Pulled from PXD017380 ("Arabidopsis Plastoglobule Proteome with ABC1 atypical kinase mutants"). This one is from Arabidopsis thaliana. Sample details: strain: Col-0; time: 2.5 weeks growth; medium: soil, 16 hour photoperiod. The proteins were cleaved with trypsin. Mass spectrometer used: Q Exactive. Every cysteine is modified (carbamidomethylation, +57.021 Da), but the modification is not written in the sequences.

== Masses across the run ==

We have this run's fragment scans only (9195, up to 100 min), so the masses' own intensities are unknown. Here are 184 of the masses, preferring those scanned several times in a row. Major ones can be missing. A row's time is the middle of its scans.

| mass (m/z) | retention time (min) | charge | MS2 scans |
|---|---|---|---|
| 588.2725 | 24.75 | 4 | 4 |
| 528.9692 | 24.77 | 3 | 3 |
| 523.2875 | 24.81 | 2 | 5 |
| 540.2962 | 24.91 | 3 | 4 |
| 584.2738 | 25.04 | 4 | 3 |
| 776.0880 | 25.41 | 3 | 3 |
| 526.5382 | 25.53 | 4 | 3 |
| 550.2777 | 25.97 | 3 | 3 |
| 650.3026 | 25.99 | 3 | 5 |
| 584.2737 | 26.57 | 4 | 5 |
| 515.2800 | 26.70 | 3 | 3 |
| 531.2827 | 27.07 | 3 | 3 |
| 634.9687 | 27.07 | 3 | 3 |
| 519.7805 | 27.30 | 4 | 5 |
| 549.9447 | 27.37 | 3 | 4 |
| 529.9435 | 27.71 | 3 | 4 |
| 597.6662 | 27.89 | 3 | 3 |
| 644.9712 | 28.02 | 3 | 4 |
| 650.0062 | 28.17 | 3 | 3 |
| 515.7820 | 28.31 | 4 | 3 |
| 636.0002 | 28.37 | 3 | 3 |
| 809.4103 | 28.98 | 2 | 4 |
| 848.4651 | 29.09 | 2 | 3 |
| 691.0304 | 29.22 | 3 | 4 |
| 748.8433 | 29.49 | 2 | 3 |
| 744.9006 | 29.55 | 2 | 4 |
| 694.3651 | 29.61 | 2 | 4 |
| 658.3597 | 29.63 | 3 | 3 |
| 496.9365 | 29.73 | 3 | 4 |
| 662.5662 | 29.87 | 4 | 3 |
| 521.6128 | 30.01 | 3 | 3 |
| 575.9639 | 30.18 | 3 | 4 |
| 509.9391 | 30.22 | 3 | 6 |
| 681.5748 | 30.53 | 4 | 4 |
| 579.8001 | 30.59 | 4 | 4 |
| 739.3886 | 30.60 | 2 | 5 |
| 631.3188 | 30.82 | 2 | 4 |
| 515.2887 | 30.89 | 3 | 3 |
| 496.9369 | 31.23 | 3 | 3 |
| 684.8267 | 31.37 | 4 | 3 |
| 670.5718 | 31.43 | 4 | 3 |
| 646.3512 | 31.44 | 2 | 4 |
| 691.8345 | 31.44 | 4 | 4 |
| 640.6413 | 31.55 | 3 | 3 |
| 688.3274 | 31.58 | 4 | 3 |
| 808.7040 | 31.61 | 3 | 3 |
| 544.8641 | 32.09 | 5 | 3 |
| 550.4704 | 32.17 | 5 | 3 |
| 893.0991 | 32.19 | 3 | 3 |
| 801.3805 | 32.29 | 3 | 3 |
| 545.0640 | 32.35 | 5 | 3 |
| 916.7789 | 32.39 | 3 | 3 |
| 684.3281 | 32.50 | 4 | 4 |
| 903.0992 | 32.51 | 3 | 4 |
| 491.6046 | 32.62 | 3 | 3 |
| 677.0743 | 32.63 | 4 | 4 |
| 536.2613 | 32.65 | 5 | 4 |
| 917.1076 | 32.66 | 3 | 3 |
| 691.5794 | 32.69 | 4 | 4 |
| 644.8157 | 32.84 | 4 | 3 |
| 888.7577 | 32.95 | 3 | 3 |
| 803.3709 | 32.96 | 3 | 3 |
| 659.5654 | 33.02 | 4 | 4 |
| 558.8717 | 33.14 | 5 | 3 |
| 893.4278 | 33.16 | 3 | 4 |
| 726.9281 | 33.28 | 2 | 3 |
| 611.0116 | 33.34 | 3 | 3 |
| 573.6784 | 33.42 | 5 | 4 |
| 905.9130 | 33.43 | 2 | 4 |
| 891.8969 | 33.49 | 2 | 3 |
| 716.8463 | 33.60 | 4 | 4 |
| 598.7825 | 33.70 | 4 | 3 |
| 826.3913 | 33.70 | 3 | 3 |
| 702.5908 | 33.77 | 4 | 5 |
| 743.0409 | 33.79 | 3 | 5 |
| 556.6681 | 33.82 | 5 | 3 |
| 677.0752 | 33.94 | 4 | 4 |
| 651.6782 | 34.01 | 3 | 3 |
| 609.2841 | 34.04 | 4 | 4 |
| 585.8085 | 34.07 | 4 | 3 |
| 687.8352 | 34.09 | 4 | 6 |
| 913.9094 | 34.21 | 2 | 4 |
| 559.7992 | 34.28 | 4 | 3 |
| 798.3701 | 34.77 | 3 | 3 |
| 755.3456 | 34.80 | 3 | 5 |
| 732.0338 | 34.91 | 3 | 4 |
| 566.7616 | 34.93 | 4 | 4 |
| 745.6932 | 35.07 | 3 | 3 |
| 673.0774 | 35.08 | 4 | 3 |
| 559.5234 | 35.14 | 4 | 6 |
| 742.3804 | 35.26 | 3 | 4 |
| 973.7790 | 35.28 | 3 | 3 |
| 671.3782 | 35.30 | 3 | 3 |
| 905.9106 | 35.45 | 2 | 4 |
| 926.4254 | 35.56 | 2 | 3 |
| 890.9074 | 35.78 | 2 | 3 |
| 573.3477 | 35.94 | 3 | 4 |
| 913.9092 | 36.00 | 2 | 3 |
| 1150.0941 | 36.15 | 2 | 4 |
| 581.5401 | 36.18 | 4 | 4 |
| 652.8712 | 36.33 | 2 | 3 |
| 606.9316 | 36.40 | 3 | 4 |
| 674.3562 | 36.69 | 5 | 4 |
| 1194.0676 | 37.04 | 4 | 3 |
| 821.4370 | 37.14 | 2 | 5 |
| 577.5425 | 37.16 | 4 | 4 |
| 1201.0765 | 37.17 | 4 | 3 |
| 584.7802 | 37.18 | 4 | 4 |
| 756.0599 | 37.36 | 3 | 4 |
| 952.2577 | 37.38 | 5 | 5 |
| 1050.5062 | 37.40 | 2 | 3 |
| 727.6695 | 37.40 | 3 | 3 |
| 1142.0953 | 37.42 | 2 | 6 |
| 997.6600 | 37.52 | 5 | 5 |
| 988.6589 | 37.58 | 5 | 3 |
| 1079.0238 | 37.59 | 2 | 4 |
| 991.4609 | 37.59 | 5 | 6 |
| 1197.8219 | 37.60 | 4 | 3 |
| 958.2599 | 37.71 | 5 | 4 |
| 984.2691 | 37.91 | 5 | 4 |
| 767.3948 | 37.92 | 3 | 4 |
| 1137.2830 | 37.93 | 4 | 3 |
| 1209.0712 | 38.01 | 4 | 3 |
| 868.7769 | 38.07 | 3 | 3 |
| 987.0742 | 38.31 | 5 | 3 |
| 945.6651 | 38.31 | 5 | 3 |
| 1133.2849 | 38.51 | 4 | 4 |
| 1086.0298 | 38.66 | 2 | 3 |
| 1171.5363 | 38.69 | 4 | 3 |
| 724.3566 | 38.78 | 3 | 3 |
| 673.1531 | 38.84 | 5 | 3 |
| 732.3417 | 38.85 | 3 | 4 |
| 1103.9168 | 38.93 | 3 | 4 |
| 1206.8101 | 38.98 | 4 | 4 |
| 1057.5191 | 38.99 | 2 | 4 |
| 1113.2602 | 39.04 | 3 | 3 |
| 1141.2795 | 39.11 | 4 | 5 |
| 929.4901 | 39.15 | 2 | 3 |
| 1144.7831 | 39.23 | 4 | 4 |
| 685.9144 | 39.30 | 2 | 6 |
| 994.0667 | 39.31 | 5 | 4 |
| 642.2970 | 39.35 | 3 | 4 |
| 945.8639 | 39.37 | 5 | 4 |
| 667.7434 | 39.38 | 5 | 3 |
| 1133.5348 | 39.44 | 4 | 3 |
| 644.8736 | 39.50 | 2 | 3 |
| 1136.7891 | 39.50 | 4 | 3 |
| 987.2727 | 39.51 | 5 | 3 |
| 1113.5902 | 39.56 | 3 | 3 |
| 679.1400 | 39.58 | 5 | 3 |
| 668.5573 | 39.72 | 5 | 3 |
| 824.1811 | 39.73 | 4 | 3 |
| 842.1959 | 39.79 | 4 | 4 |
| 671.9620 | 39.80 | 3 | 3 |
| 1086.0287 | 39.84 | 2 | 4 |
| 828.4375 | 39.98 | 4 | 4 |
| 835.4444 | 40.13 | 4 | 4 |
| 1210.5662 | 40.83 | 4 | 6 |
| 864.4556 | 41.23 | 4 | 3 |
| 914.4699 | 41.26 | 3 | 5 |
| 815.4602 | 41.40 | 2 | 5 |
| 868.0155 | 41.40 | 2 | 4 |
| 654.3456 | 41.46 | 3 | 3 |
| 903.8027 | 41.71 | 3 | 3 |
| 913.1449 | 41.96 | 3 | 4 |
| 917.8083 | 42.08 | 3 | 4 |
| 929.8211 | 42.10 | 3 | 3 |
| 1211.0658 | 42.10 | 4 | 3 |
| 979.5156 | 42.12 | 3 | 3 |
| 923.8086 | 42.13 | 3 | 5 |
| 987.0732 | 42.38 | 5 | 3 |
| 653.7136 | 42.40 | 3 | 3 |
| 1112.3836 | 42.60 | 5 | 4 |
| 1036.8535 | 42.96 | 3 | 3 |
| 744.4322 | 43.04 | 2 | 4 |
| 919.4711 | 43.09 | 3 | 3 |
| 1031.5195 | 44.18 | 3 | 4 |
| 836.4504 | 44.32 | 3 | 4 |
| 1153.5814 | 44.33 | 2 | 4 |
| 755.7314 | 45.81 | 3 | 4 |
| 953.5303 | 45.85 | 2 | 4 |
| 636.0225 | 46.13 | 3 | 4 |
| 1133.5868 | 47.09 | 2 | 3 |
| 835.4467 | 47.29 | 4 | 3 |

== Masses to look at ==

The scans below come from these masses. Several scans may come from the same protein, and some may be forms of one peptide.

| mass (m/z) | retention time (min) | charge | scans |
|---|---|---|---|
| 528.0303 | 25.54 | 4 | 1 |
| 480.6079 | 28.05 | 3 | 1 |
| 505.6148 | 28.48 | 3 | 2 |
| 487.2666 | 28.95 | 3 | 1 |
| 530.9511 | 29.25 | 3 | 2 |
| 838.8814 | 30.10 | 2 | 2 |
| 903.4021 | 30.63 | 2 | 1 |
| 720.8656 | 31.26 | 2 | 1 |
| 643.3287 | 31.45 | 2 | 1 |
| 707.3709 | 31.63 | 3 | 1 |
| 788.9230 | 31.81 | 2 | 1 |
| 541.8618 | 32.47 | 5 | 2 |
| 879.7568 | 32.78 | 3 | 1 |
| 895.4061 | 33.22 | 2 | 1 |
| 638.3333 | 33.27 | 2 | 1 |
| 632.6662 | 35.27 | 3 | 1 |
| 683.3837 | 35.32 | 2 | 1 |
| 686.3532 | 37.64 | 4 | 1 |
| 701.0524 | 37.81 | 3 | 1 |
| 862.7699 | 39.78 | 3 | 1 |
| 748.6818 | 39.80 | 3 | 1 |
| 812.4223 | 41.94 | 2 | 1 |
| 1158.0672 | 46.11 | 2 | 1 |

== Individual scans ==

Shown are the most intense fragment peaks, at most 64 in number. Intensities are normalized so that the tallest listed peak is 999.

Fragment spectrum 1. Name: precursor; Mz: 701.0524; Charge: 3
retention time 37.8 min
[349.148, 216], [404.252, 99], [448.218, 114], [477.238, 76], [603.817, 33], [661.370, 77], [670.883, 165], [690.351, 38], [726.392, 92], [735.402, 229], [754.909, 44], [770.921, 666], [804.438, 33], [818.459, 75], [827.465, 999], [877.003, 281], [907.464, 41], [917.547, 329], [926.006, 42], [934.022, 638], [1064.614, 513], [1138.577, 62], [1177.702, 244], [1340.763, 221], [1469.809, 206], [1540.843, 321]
Proposed sequence: SFNVLAEYLFGKNTIKEK
Confidence: 99%
Matched peaks:
mz,ion
827.465,y14(2+)
770.921,y13(2+)
934.022,y16(2+)
1064.614,y9
917.547,y8
1540.843,y13
877.003,y15(2+)
1177.702,y10
735.402,y12(2+)
1340.763,y11
349.148,b3
1469.809,y12
670.883,y11(2+)
448.218,b4
404.252,y3
726.392,y12-18(2+)
477.238,int. LAEY
818.459,y14-18(2+)

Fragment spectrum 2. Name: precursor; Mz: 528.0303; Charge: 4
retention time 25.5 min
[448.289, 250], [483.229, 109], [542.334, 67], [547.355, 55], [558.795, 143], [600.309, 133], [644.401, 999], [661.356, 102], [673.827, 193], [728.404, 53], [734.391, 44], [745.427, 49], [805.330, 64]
Proposed sequence: KVQSVGEKMEM(ox)TTPVITSK
Confidence: 80%
Alternatives: KVQSVGEKM(ox)EMTTPVITSK (10%)
The doubt is over which residue is modified.
Matched peaks under the best match:
mz,ion
644.401,y6
448.289,y4
673.827,b12-18(2+)
558.795,b10(2+)
542.334,b5
547.355,y5
728.404,b7

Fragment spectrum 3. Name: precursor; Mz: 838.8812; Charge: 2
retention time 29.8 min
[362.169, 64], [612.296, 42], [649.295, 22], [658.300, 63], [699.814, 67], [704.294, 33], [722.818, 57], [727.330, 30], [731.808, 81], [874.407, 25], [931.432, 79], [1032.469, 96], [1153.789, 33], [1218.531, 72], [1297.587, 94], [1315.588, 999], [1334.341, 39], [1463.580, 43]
Proposed sequence: TIM(ox)PGETGFDSYGASK
Confidence: 99%
Matched peaks:
mz,ion
1315.588,y13
1032.469,y10
1297.587,y13-18
731.808,y14(2+)
931.432,y9
1218.531,y12
699.814,y14-64(2+)
362.169,b3
658.300,y13(2+)
722.818,y14-18(2+)
612.296,y6
727.330,y7
874.407,y8
649.295,y13-18(2+)

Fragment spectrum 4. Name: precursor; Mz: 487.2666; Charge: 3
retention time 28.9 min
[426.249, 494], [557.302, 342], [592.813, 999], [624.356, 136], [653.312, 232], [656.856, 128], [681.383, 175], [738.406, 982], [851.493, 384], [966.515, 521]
Proposed sequence: FKAFDLGGHQIAR
Confidence: 99%
Matched peaks:
mz,ion
592.813,y11(2+)
738.406,y7
966.515,y9
426.249,y8(2+)
851.493,y8
557.302,y10(2+)
681.383,y6
624.356,y5
656.856,y12(2+)

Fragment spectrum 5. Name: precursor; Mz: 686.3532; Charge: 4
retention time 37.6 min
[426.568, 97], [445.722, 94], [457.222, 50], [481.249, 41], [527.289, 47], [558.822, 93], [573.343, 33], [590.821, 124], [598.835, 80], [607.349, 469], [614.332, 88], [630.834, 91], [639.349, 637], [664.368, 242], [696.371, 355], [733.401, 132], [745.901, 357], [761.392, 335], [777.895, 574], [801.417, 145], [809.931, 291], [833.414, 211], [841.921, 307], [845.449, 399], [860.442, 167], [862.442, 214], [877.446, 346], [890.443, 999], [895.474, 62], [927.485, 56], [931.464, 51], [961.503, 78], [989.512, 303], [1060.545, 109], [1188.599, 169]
Proposed sequence: VRDGVSFEVAQYNPPFTLPFM(ox)RR
Confidence: 90%
Matched peaks:
mz,ion
890.443,b8
639.349,y10(2+)
777.895,y12(2+)
607.349,y10-64(2+)
845.449,y14-64(2+)
745.901,y12-64(2+)
696.371,y11(2+)
877.446,y14(2+)
761.392,b7
841.921,y13(2+)
989.512,b9
809.931,y13-64(2+)
664.368,y11-64(2+)
862.442,a8
833.414,y13-17(2+)
1188.599,b11
733.401,a7
590.821,y9(2+)
1060.545,b10
426.568,y10(3+)
445.722,b8(2+)
558.822,y9-64(2+)
630.834,y10-17(2+)
614.332,b6
527.289,b5

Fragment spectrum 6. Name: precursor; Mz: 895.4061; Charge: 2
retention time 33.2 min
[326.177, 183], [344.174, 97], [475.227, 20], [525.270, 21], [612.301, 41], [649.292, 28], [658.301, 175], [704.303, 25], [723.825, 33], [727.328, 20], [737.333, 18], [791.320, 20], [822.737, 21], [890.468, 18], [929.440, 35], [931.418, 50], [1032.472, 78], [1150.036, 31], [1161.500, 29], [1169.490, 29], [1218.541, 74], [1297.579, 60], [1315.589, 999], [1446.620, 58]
Against scan 3, the neutral mass is about 113.05 Da heavier. Recurring here: scan 3's y6, y7, y9, y10, y12, y13 and y13(2+). Shifted by that mass: scan 3's b3 to 475.227 (b4 here).
Proposed sequence: ETIMPGETGFDSYGASK
Confidence: 99%
Matched peaks:
mz,ion
1315.589,y13
326.177,b3-18
658.301,y13(2+)
1032.472,y10
1218.541,y12
1297.579,y13-18
1446.620,y14
931.418,y9
612.301,y6
723.825,y14(2+)
1161.500,y11
649.292,y13-18(2+)
525.270,y5
475.227,b4
727.328,y7

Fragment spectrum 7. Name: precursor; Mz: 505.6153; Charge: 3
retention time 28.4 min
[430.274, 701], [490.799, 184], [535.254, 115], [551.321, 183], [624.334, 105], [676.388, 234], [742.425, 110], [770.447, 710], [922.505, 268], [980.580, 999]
Proposed sequence: YGSNLPLPKDPSVK
Confidence: 90%
Matched peaks:
mz,ion
980.580,y9
770.447,y7
430.274,y4
676.388,y13(2+)
490.799,y9(2+)
551.321,int. PLPKD
535.254,b5

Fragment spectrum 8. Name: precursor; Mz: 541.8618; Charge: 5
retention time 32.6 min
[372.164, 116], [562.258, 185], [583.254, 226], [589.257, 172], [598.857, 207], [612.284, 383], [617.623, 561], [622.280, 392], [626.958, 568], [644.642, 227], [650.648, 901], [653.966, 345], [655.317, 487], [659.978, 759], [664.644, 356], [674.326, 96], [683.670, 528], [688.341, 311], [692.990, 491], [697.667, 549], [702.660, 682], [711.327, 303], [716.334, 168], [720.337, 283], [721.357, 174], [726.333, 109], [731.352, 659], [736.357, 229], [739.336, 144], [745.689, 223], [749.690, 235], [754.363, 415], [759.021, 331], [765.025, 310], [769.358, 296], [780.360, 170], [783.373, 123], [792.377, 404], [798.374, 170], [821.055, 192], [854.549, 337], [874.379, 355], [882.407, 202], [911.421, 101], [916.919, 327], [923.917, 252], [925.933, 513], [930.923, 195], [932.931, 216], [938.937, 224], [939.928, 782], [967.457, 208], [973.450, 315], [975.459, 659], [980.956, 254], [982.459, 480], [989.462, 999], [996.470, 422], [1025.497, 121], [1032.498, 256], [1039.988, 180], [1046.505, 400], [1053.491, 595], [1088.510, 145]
Proposed sequence: none found

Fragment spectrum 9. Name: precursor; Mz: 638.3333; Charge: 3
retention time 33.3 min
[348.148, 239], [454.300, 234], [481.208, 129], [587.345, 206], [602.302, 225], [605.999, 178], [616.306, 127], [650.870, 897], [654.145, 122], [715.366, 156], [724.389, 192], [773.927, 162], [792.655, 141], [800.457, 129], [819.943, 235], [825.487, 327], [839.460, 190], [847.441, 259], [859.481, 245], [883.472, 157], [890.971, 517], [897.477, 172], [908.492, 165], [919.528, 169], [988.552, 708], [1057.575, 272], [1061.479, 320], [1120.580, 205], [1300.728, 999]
Proposed sequence: MSFVM(ox)PSKYGSNLPLPK isolated at M+1
Confidence: 98%
Matched peaks:
mz,ion
1300.728,y12
650.870,y12(2+)
988.552,y9
890.971,y16(2+)
825.487,y8
847.441,y15(2+)
454.300,y4
724.389,y13(2+)
773.927,y14(2+)

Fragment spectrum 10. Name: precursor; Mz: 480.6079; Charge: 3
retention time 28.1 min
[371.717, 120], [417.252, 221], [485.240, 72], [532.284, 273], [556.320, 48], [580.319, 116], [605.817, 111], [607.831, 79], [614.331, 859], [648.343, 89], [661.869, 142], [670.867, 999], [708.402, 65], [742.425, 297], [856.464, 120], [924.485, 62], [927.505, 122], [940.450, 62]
Proposed sequence: VLFRTDKYEIR
Confidence: 99%
Matched peaks:
mz,ion
670.867,y10(2+)
614.331,y9(2+)
532.284,y8-17(2+)
417.252,y3
661.869,y10-18(2+)
580.319,y4
605.817,y9-17(2+)
708.402,y5
924.485,y7

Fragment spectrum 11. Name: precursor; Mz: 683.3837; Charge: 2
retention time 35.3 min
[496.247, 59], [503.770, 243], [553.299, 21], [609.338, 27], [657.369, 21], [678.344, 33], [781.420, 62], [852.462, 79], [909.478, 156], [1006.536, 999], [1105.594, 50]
Proposed sequence: LFVPGAATIYSAR
Confidence: 99%
Matched peaks:
mz,ion
1006.536,y10
503.770,y10(2+)
909.478,y9
852.462,y8
781.420,y7
496.247,y4
1105.594,y11
609.338,y5
553.299,y11(2+)

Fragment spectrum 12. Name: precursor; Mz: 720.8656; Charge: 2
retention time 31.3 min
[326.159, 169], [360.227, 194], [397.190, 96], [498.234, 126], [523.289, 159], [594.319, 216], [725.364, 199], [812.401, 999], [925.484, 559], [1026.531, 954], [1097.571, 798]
Proposed sequence: AGAGSATLSMAYAAAK
Confidence: 99%
Matched peaks:
mz,ion
812.401,y8
1026.531,y10
1097.571,y11
925.484,y9
594.319,y6
725.364,y7
360.227,y4
523.289,y5
498.234,b7-18
397.190,b6-18

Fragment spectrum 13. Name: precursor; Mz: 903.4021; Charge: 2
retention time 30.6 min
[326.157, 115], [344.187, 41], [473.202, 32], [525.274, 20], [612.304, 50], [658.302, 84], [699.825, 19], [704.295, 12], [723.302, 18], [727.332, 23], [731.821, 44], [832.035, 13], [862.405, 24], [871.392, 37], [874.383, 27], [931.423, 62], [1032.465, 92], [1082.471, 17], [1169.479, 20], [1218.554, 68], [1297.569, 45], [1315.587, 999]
Compared with scan 6, this peptide measures about 15.99 Da heavier. Shared peaks include that scan's y5, y6, y7, y9, y10, y12, y13 and y13(2+). Moved by the same mass, divided by the ion's charge: scan 6's y14(2+) to 731.821.
Proposed sequence: ETIM(ox)PGETGFDSYGASK
Confidence: 99%
Matched peaks:
mz,ion
1315.587,y13
1032.465,y10
658.302,y13(2+)
1218.554,y12
931.423,y9
612.304,y6
1297.569,y13-18
731.821,y14(2+)
344.187,b3
473.202,b4-18
874.383,y8
727.332,y7
525.274,y5
723.302,y14-17(2+)

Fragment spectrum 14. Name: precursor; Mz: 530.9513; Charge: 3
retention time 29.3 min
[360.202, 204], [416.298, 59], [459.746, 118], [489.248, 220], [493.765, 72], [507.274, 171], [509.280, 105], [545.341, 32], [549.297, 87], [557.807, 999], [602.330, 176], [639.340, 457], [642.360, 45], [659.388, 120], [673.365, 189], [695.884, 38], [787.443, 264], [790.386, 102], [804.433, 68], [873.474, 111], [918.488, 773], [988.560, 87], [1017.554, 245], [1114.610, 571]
Proposed sequence: AEIYPVMQNEIRK
Confidence: 99%
Matched peaks:
mz,ion
557.807,y9(2+)
918.488,y7
1114.610,y9
639.340,y10(2+)
787.443,y6
1017.554,y8
673.365,b6
507.274,y12(3+)
659.388,y5
459.746,y7(2+)
509.280,y8(2+)
549.297,y9-17(2+)
416.298,y3
642.360,y5-17
695.884,y11(2+)
545.341,y4

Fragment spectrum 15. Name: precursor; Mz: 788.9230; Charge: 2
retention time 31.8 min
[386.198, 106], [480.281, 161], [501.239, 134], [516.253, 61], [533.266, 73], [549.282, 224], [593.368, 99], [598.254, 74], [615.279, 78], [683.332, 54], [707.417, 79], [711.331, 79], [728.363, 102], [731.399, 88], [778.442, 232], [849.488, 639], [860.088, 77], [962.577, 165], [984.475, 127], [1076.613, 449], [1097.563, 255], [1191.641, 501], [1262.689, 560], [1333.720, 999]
Proposed sequence: DKAADNIAANLYAVK
Confidence: 99%
Matched peaks:
mz,ion
1333.720,y13
849.488,y8
1262.689,y12
1191.641,y11
1076.613,y10
1097.563,b11
778.442,y7
549.282,b11(2+)
962.577,y9
480.281,y4
501.239,b5
984.475,b10
386.198,b4
728.363,b7
593.368,y5
731.399,y14(2+)
707.417,y6
711.331,b7-17
615.279,b6
598.254,b6-17

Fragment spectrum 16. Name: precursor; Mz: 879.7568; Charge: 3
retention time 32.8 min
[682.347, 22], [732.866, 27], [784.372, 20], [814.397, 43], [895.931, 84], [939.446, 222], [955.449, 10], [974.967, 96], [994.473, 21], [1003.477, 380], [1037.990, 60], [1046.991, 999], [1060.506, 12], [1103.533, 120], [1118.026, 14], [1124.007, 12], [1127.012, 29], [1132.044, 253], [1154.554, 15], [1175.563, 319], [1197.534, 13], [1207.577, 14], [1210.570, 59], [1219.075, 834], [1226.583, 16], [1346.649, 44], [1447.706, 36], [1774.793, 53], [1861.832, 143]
Proposed sequence: TVSSGISGASYYTGTFSAVNRSPDGR
Confidence: 90%
Matched peaks:
mz,ion
1046.991,y20(2+)
1219.075,y24(2+)
1003.477,y19(2+)
1175.563,y23(2+)
1132.044,y22(2+)
939.446,y17(2+)
1103.533,y21(2+)
974.967,y18(2+)
895.931,y16(2+)
1037.990,y20-18(2+)
1210.570,y24-17(2+)
1346.649,y13-17
814.397,y15(2+)
1447.706,y14-17
732.866,y14(2+)
682.347,y13(2+)
994.473,y19-18(2+)
784.372,y7-17

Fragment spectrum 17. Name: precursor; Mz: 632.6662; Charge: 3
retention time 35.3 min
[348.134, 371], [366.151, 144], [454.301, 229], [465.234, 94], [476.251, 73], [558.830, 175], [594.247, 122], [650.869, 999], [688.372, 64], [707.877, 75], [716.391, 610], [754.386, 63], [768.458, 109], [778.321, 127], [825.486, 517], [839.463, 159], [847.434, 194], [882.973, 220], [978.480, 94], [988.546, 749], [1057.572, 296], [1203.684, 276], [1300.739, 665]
Proposed sequence: MSFVMPSKYGSNLPLPK
Confidence: 99%
Matched peaks:
mz,ion
650.869,y12(2+)
988.546,y9
1300.739,y12
716.391,y13(2+)
825.486,y8
348.134,b3-18
1203.684,y11
454.301,y4
882.973,y16(2+)
558.830,y10(2+)
839.463,y15(2+)
366.151,b3
768.458,y7
707.877,y13-17(2+)
476.251,int. PSKY

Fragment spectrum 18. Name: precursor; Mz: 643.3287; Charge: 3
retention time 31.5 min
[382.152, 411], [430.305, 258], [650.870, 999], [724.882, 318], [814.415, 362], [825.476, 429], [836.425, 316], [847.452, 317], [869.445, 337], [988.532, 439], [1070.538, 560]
Compared with scan 17, the neutral mass is about 31.99 Da heavier. Recurring here: that scan's y8, y9 and y12(2+).
Proposed sequence: M(ox)SFVM(ox)PSKYGSNLPLPK
Confidence: 90%
Matched peaks:
mz,ion
650.870,y12(2+)
988.532,y9
825.476,y8
847.452,y15(2+)

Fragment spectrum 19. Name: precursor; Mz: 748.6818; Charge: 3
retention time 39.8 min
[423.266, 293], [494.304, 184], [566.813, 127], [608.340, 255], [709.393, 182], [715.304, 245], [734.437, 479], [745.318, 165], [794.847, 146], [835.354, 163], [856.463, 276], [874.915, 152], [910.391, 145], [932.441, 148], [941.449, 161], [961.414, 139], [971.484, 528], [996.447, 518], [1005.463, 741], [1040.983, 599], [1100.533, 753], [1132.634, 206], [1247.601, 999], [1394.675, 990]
Proposed sequence: YAEDQDKFFEDFTNAYIK
Confidence: 99%
Matched peaks:
mz,ion
1247.601,y10
1394.675,y11
1100.533,y9
1005.463,y16(2+)
1040.983,y17(2+)
971.484,y8
996.447,y16-18(2+)
423.266,y3
856.463,y7
608.340,y5
494.304,y4
709.393,y6
874.915,y14-17(2+)
932.441,y15-17(2+)

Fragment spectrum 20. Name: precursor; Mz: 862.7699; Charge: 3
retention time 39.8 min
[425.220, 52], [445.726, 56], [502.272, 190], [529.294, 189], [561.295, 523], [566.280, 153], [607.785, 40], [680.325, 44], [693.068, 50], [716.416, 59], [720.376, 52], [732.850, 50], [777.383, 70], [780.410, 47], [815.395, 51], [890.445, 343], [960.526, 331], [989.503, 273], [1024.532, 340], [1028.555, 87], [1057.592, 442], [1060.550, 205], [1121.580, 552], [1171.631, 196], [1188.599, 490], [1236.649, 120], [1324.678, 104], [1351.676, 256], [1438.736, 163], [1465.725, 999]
Against scan 5, this peptide measures about 156.10 Da lighter. Shared peaks include scan 5's b8, b8(2+), b9, b10 and b11. Shifted by that mass, divided by the ion's charge: that scan's y10(2+) to 561.295 (y9(2+) here).
Proposed sequence: VRDGVSFEVAQYNPPFTLPFM(ox)R
Confidence: 90%
Matched peaks:
mz,ion
1465.725,b13
1121.580,y9
561.295,y9(2+)
1188.599,b11
1057.592,y9-64
890.445,b8
1024.532,y8
989.503,b9
1351.676,b12
1060.550,b10
1171.631,y10-64
566.280,y4
716.416,y6-64
445.726,b8(2+)
780.410,y6

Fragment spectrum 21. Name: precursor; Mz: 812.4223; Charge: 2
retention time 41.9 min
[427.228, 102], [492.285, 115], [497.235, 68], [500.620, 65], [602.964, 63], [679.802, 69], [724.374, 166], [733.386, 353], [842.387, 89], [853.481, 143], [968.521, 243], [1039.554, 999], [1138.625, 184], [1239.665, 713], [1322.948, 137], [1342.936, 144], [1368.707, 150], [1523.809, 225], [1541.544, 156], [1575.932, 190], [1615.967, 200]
Proposed sequence: ASPETVADFTLTMLK
Confidence: 99%
Matched peaks:
mz,ion
1039.554,y9
1239.665,y11
733.386,y13(2+)
968.521,y8
1138.625,y10
724.374,y13-18(2+)
1368.707,y12
853.481,y7
492.285,y4

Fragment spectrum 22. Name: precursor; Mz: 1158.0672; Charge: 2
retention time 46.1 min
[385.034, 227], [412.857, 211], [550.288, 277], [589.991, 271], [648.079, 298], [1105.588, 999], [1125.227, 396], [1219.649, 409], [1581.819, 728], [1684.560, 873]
Proposed sequence: DGVSFEVAQYNPPFTLPFMR
Confidence: 60%
Matched peaks:
mz,ion
1105.588,y9
1581.819,y13
1219.649,y10
550.288,y4

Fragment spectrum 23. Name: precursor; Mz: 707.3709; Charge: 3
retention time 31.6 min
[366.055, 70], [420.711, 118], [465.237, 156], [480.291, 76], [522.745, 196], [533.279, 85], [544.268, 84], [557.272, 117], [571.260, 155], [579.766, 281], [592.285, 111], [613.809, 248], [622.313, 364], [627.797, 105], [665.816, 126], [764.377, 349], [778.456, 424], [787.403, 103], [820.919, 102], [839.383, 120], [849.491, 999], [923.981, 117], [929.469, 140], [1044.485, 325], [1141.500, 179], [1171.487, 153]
Against scan 15, the neutral mass is about 543.26 Da heavier. Recurring here: that scan's y4, y7 and y8. Shifted by that mass, divided by the ion's charge: that scan's b4 to 929.469 (b8 here), b5 to 1044.485 (b9 here), b11(2+) to 820.919 (b15(2+) here).
Proposed sequence: SWNRDKAADNIAANLYAVK
Confidence: 99%
Matched peaks:
mz,ion
849.491,y8
778.456,y7
764.377,b14(2+)
1044.485,b9
579.766,b10(2+)
522.745,b9(2+)
1141.500,b10-17
465.237,b8(2+)
571.260,b10-17(2+)
929.469,b8
420.711,b7-18(2+)
627.797,b11-17(2+)
787.403,b6
820.919,b15(2+)
544.268,b4
480.291,y4

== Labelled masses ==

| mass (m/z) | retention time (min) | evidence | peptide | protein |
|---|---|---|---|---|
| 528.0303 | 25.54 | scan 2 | KVQSVGEKMEM(ox)TTPVITSK (site uncertain) | At3g10130 |
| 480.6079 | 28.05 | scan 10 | VLFRTDKYEIR | At3g10130 |
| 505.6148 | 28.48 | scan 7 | YGSNLPLPKDPSVK | At3g10130 |
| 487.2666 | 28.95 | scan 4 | FKAFDLGGHQIAR | SAR1A (or a close relative) |
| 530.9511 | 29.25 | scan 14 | AEIYPVMQNEIRK | APX6 |
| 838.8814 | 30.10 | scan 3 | TIM(ox)PGETGFDSYGASK | At3g10130 |
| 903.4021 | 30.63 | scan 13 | ETIM(ox)PGETGFDSYGASK | At3g10130 |
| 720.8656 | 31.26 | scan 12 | AGAGSATLSMAYAAAK | PMDH2 |
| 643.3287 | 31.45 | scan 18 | M(ox)SFVM(ox)PSKYGSNLPLPK | At3g10130 |
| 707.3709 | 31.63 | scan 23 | SWNRDKAADNIAANLYAVK | HCF136 |
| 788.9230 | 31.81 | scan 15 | DKAADNIAANLYAVK | HCF136 |
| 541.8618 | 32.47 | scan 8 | unassigned | - |
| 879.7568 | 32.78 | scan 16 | TVSSGISGASYYTGTFSAVNRSPDGR | HCF136 |
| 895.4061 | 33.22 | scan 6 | ETIMPGETGFDSYGASK | At3g10130 |
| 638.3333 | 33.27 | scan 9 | MSFVM(ox)PSKYGSNLPLPK isolated at M+1 | At3g10130 |
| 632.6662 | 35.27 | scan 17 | MSFVMPSKYGSNLPLPK | At3g10130 |
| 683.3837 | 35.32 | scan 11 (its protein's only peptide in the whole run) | LFVPGAATIYSAR | Tagatose-6-phosphate ketose/aldose isomerase, putative (Mog1/PsbP/DUF1795-like photosystem II reaction center PsbP family protein) (A0A1P8BEU1) (rests on one peptide) |
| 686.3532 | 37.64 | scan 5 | VRDGVSFEVAQYNPPFTLPFM(ox)RR | At3g10130 |
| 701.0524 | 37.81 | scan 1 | SFNVLAEYLFGKNTIKEK | At3g10130 |
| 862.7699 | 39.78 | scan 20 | VRDGVSFEVAQYNPPFTLPFM(ox)R | At3g10130 |
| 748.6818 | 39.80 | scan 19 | YAEDQDKFFEDFTNAYIK | APX6 |
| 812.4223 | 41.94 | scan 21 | ASPETVADFTLTMLK | FBA3 |
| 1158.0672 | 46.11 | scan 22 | DGVSFEVAQYNPPFTLPFMR (uncertain) | At3g10130, if the peptide is right |

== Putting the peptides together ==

- Scans 1, 2, 3, 5, 6, 7, 9, 10, 13, 17, 18 and 20: 9 peptides of Heme-binding-like protein At3g10130, chloroplastic (At3g10130, Q9SR77). These scans cover residues 121-131, 140-174, 185-203, 212-233 and 275-297 of its 309 residues. Scan 22 may belong here too.
- Scans 14 and 19: 2 peptides of Putative L-ascorbate peroxidase 6 (APX6, Q8GY91). These scans cover residues 95-107 and 301-318 of its 329 residues.
- Scans 15, 16 and 23: 3 peptides of Photosystem II stability/assembly factor HCF136, chloroplastic (HCF136, O82660). These scans cover residues 234-259 and 364-382 of its 403 residues.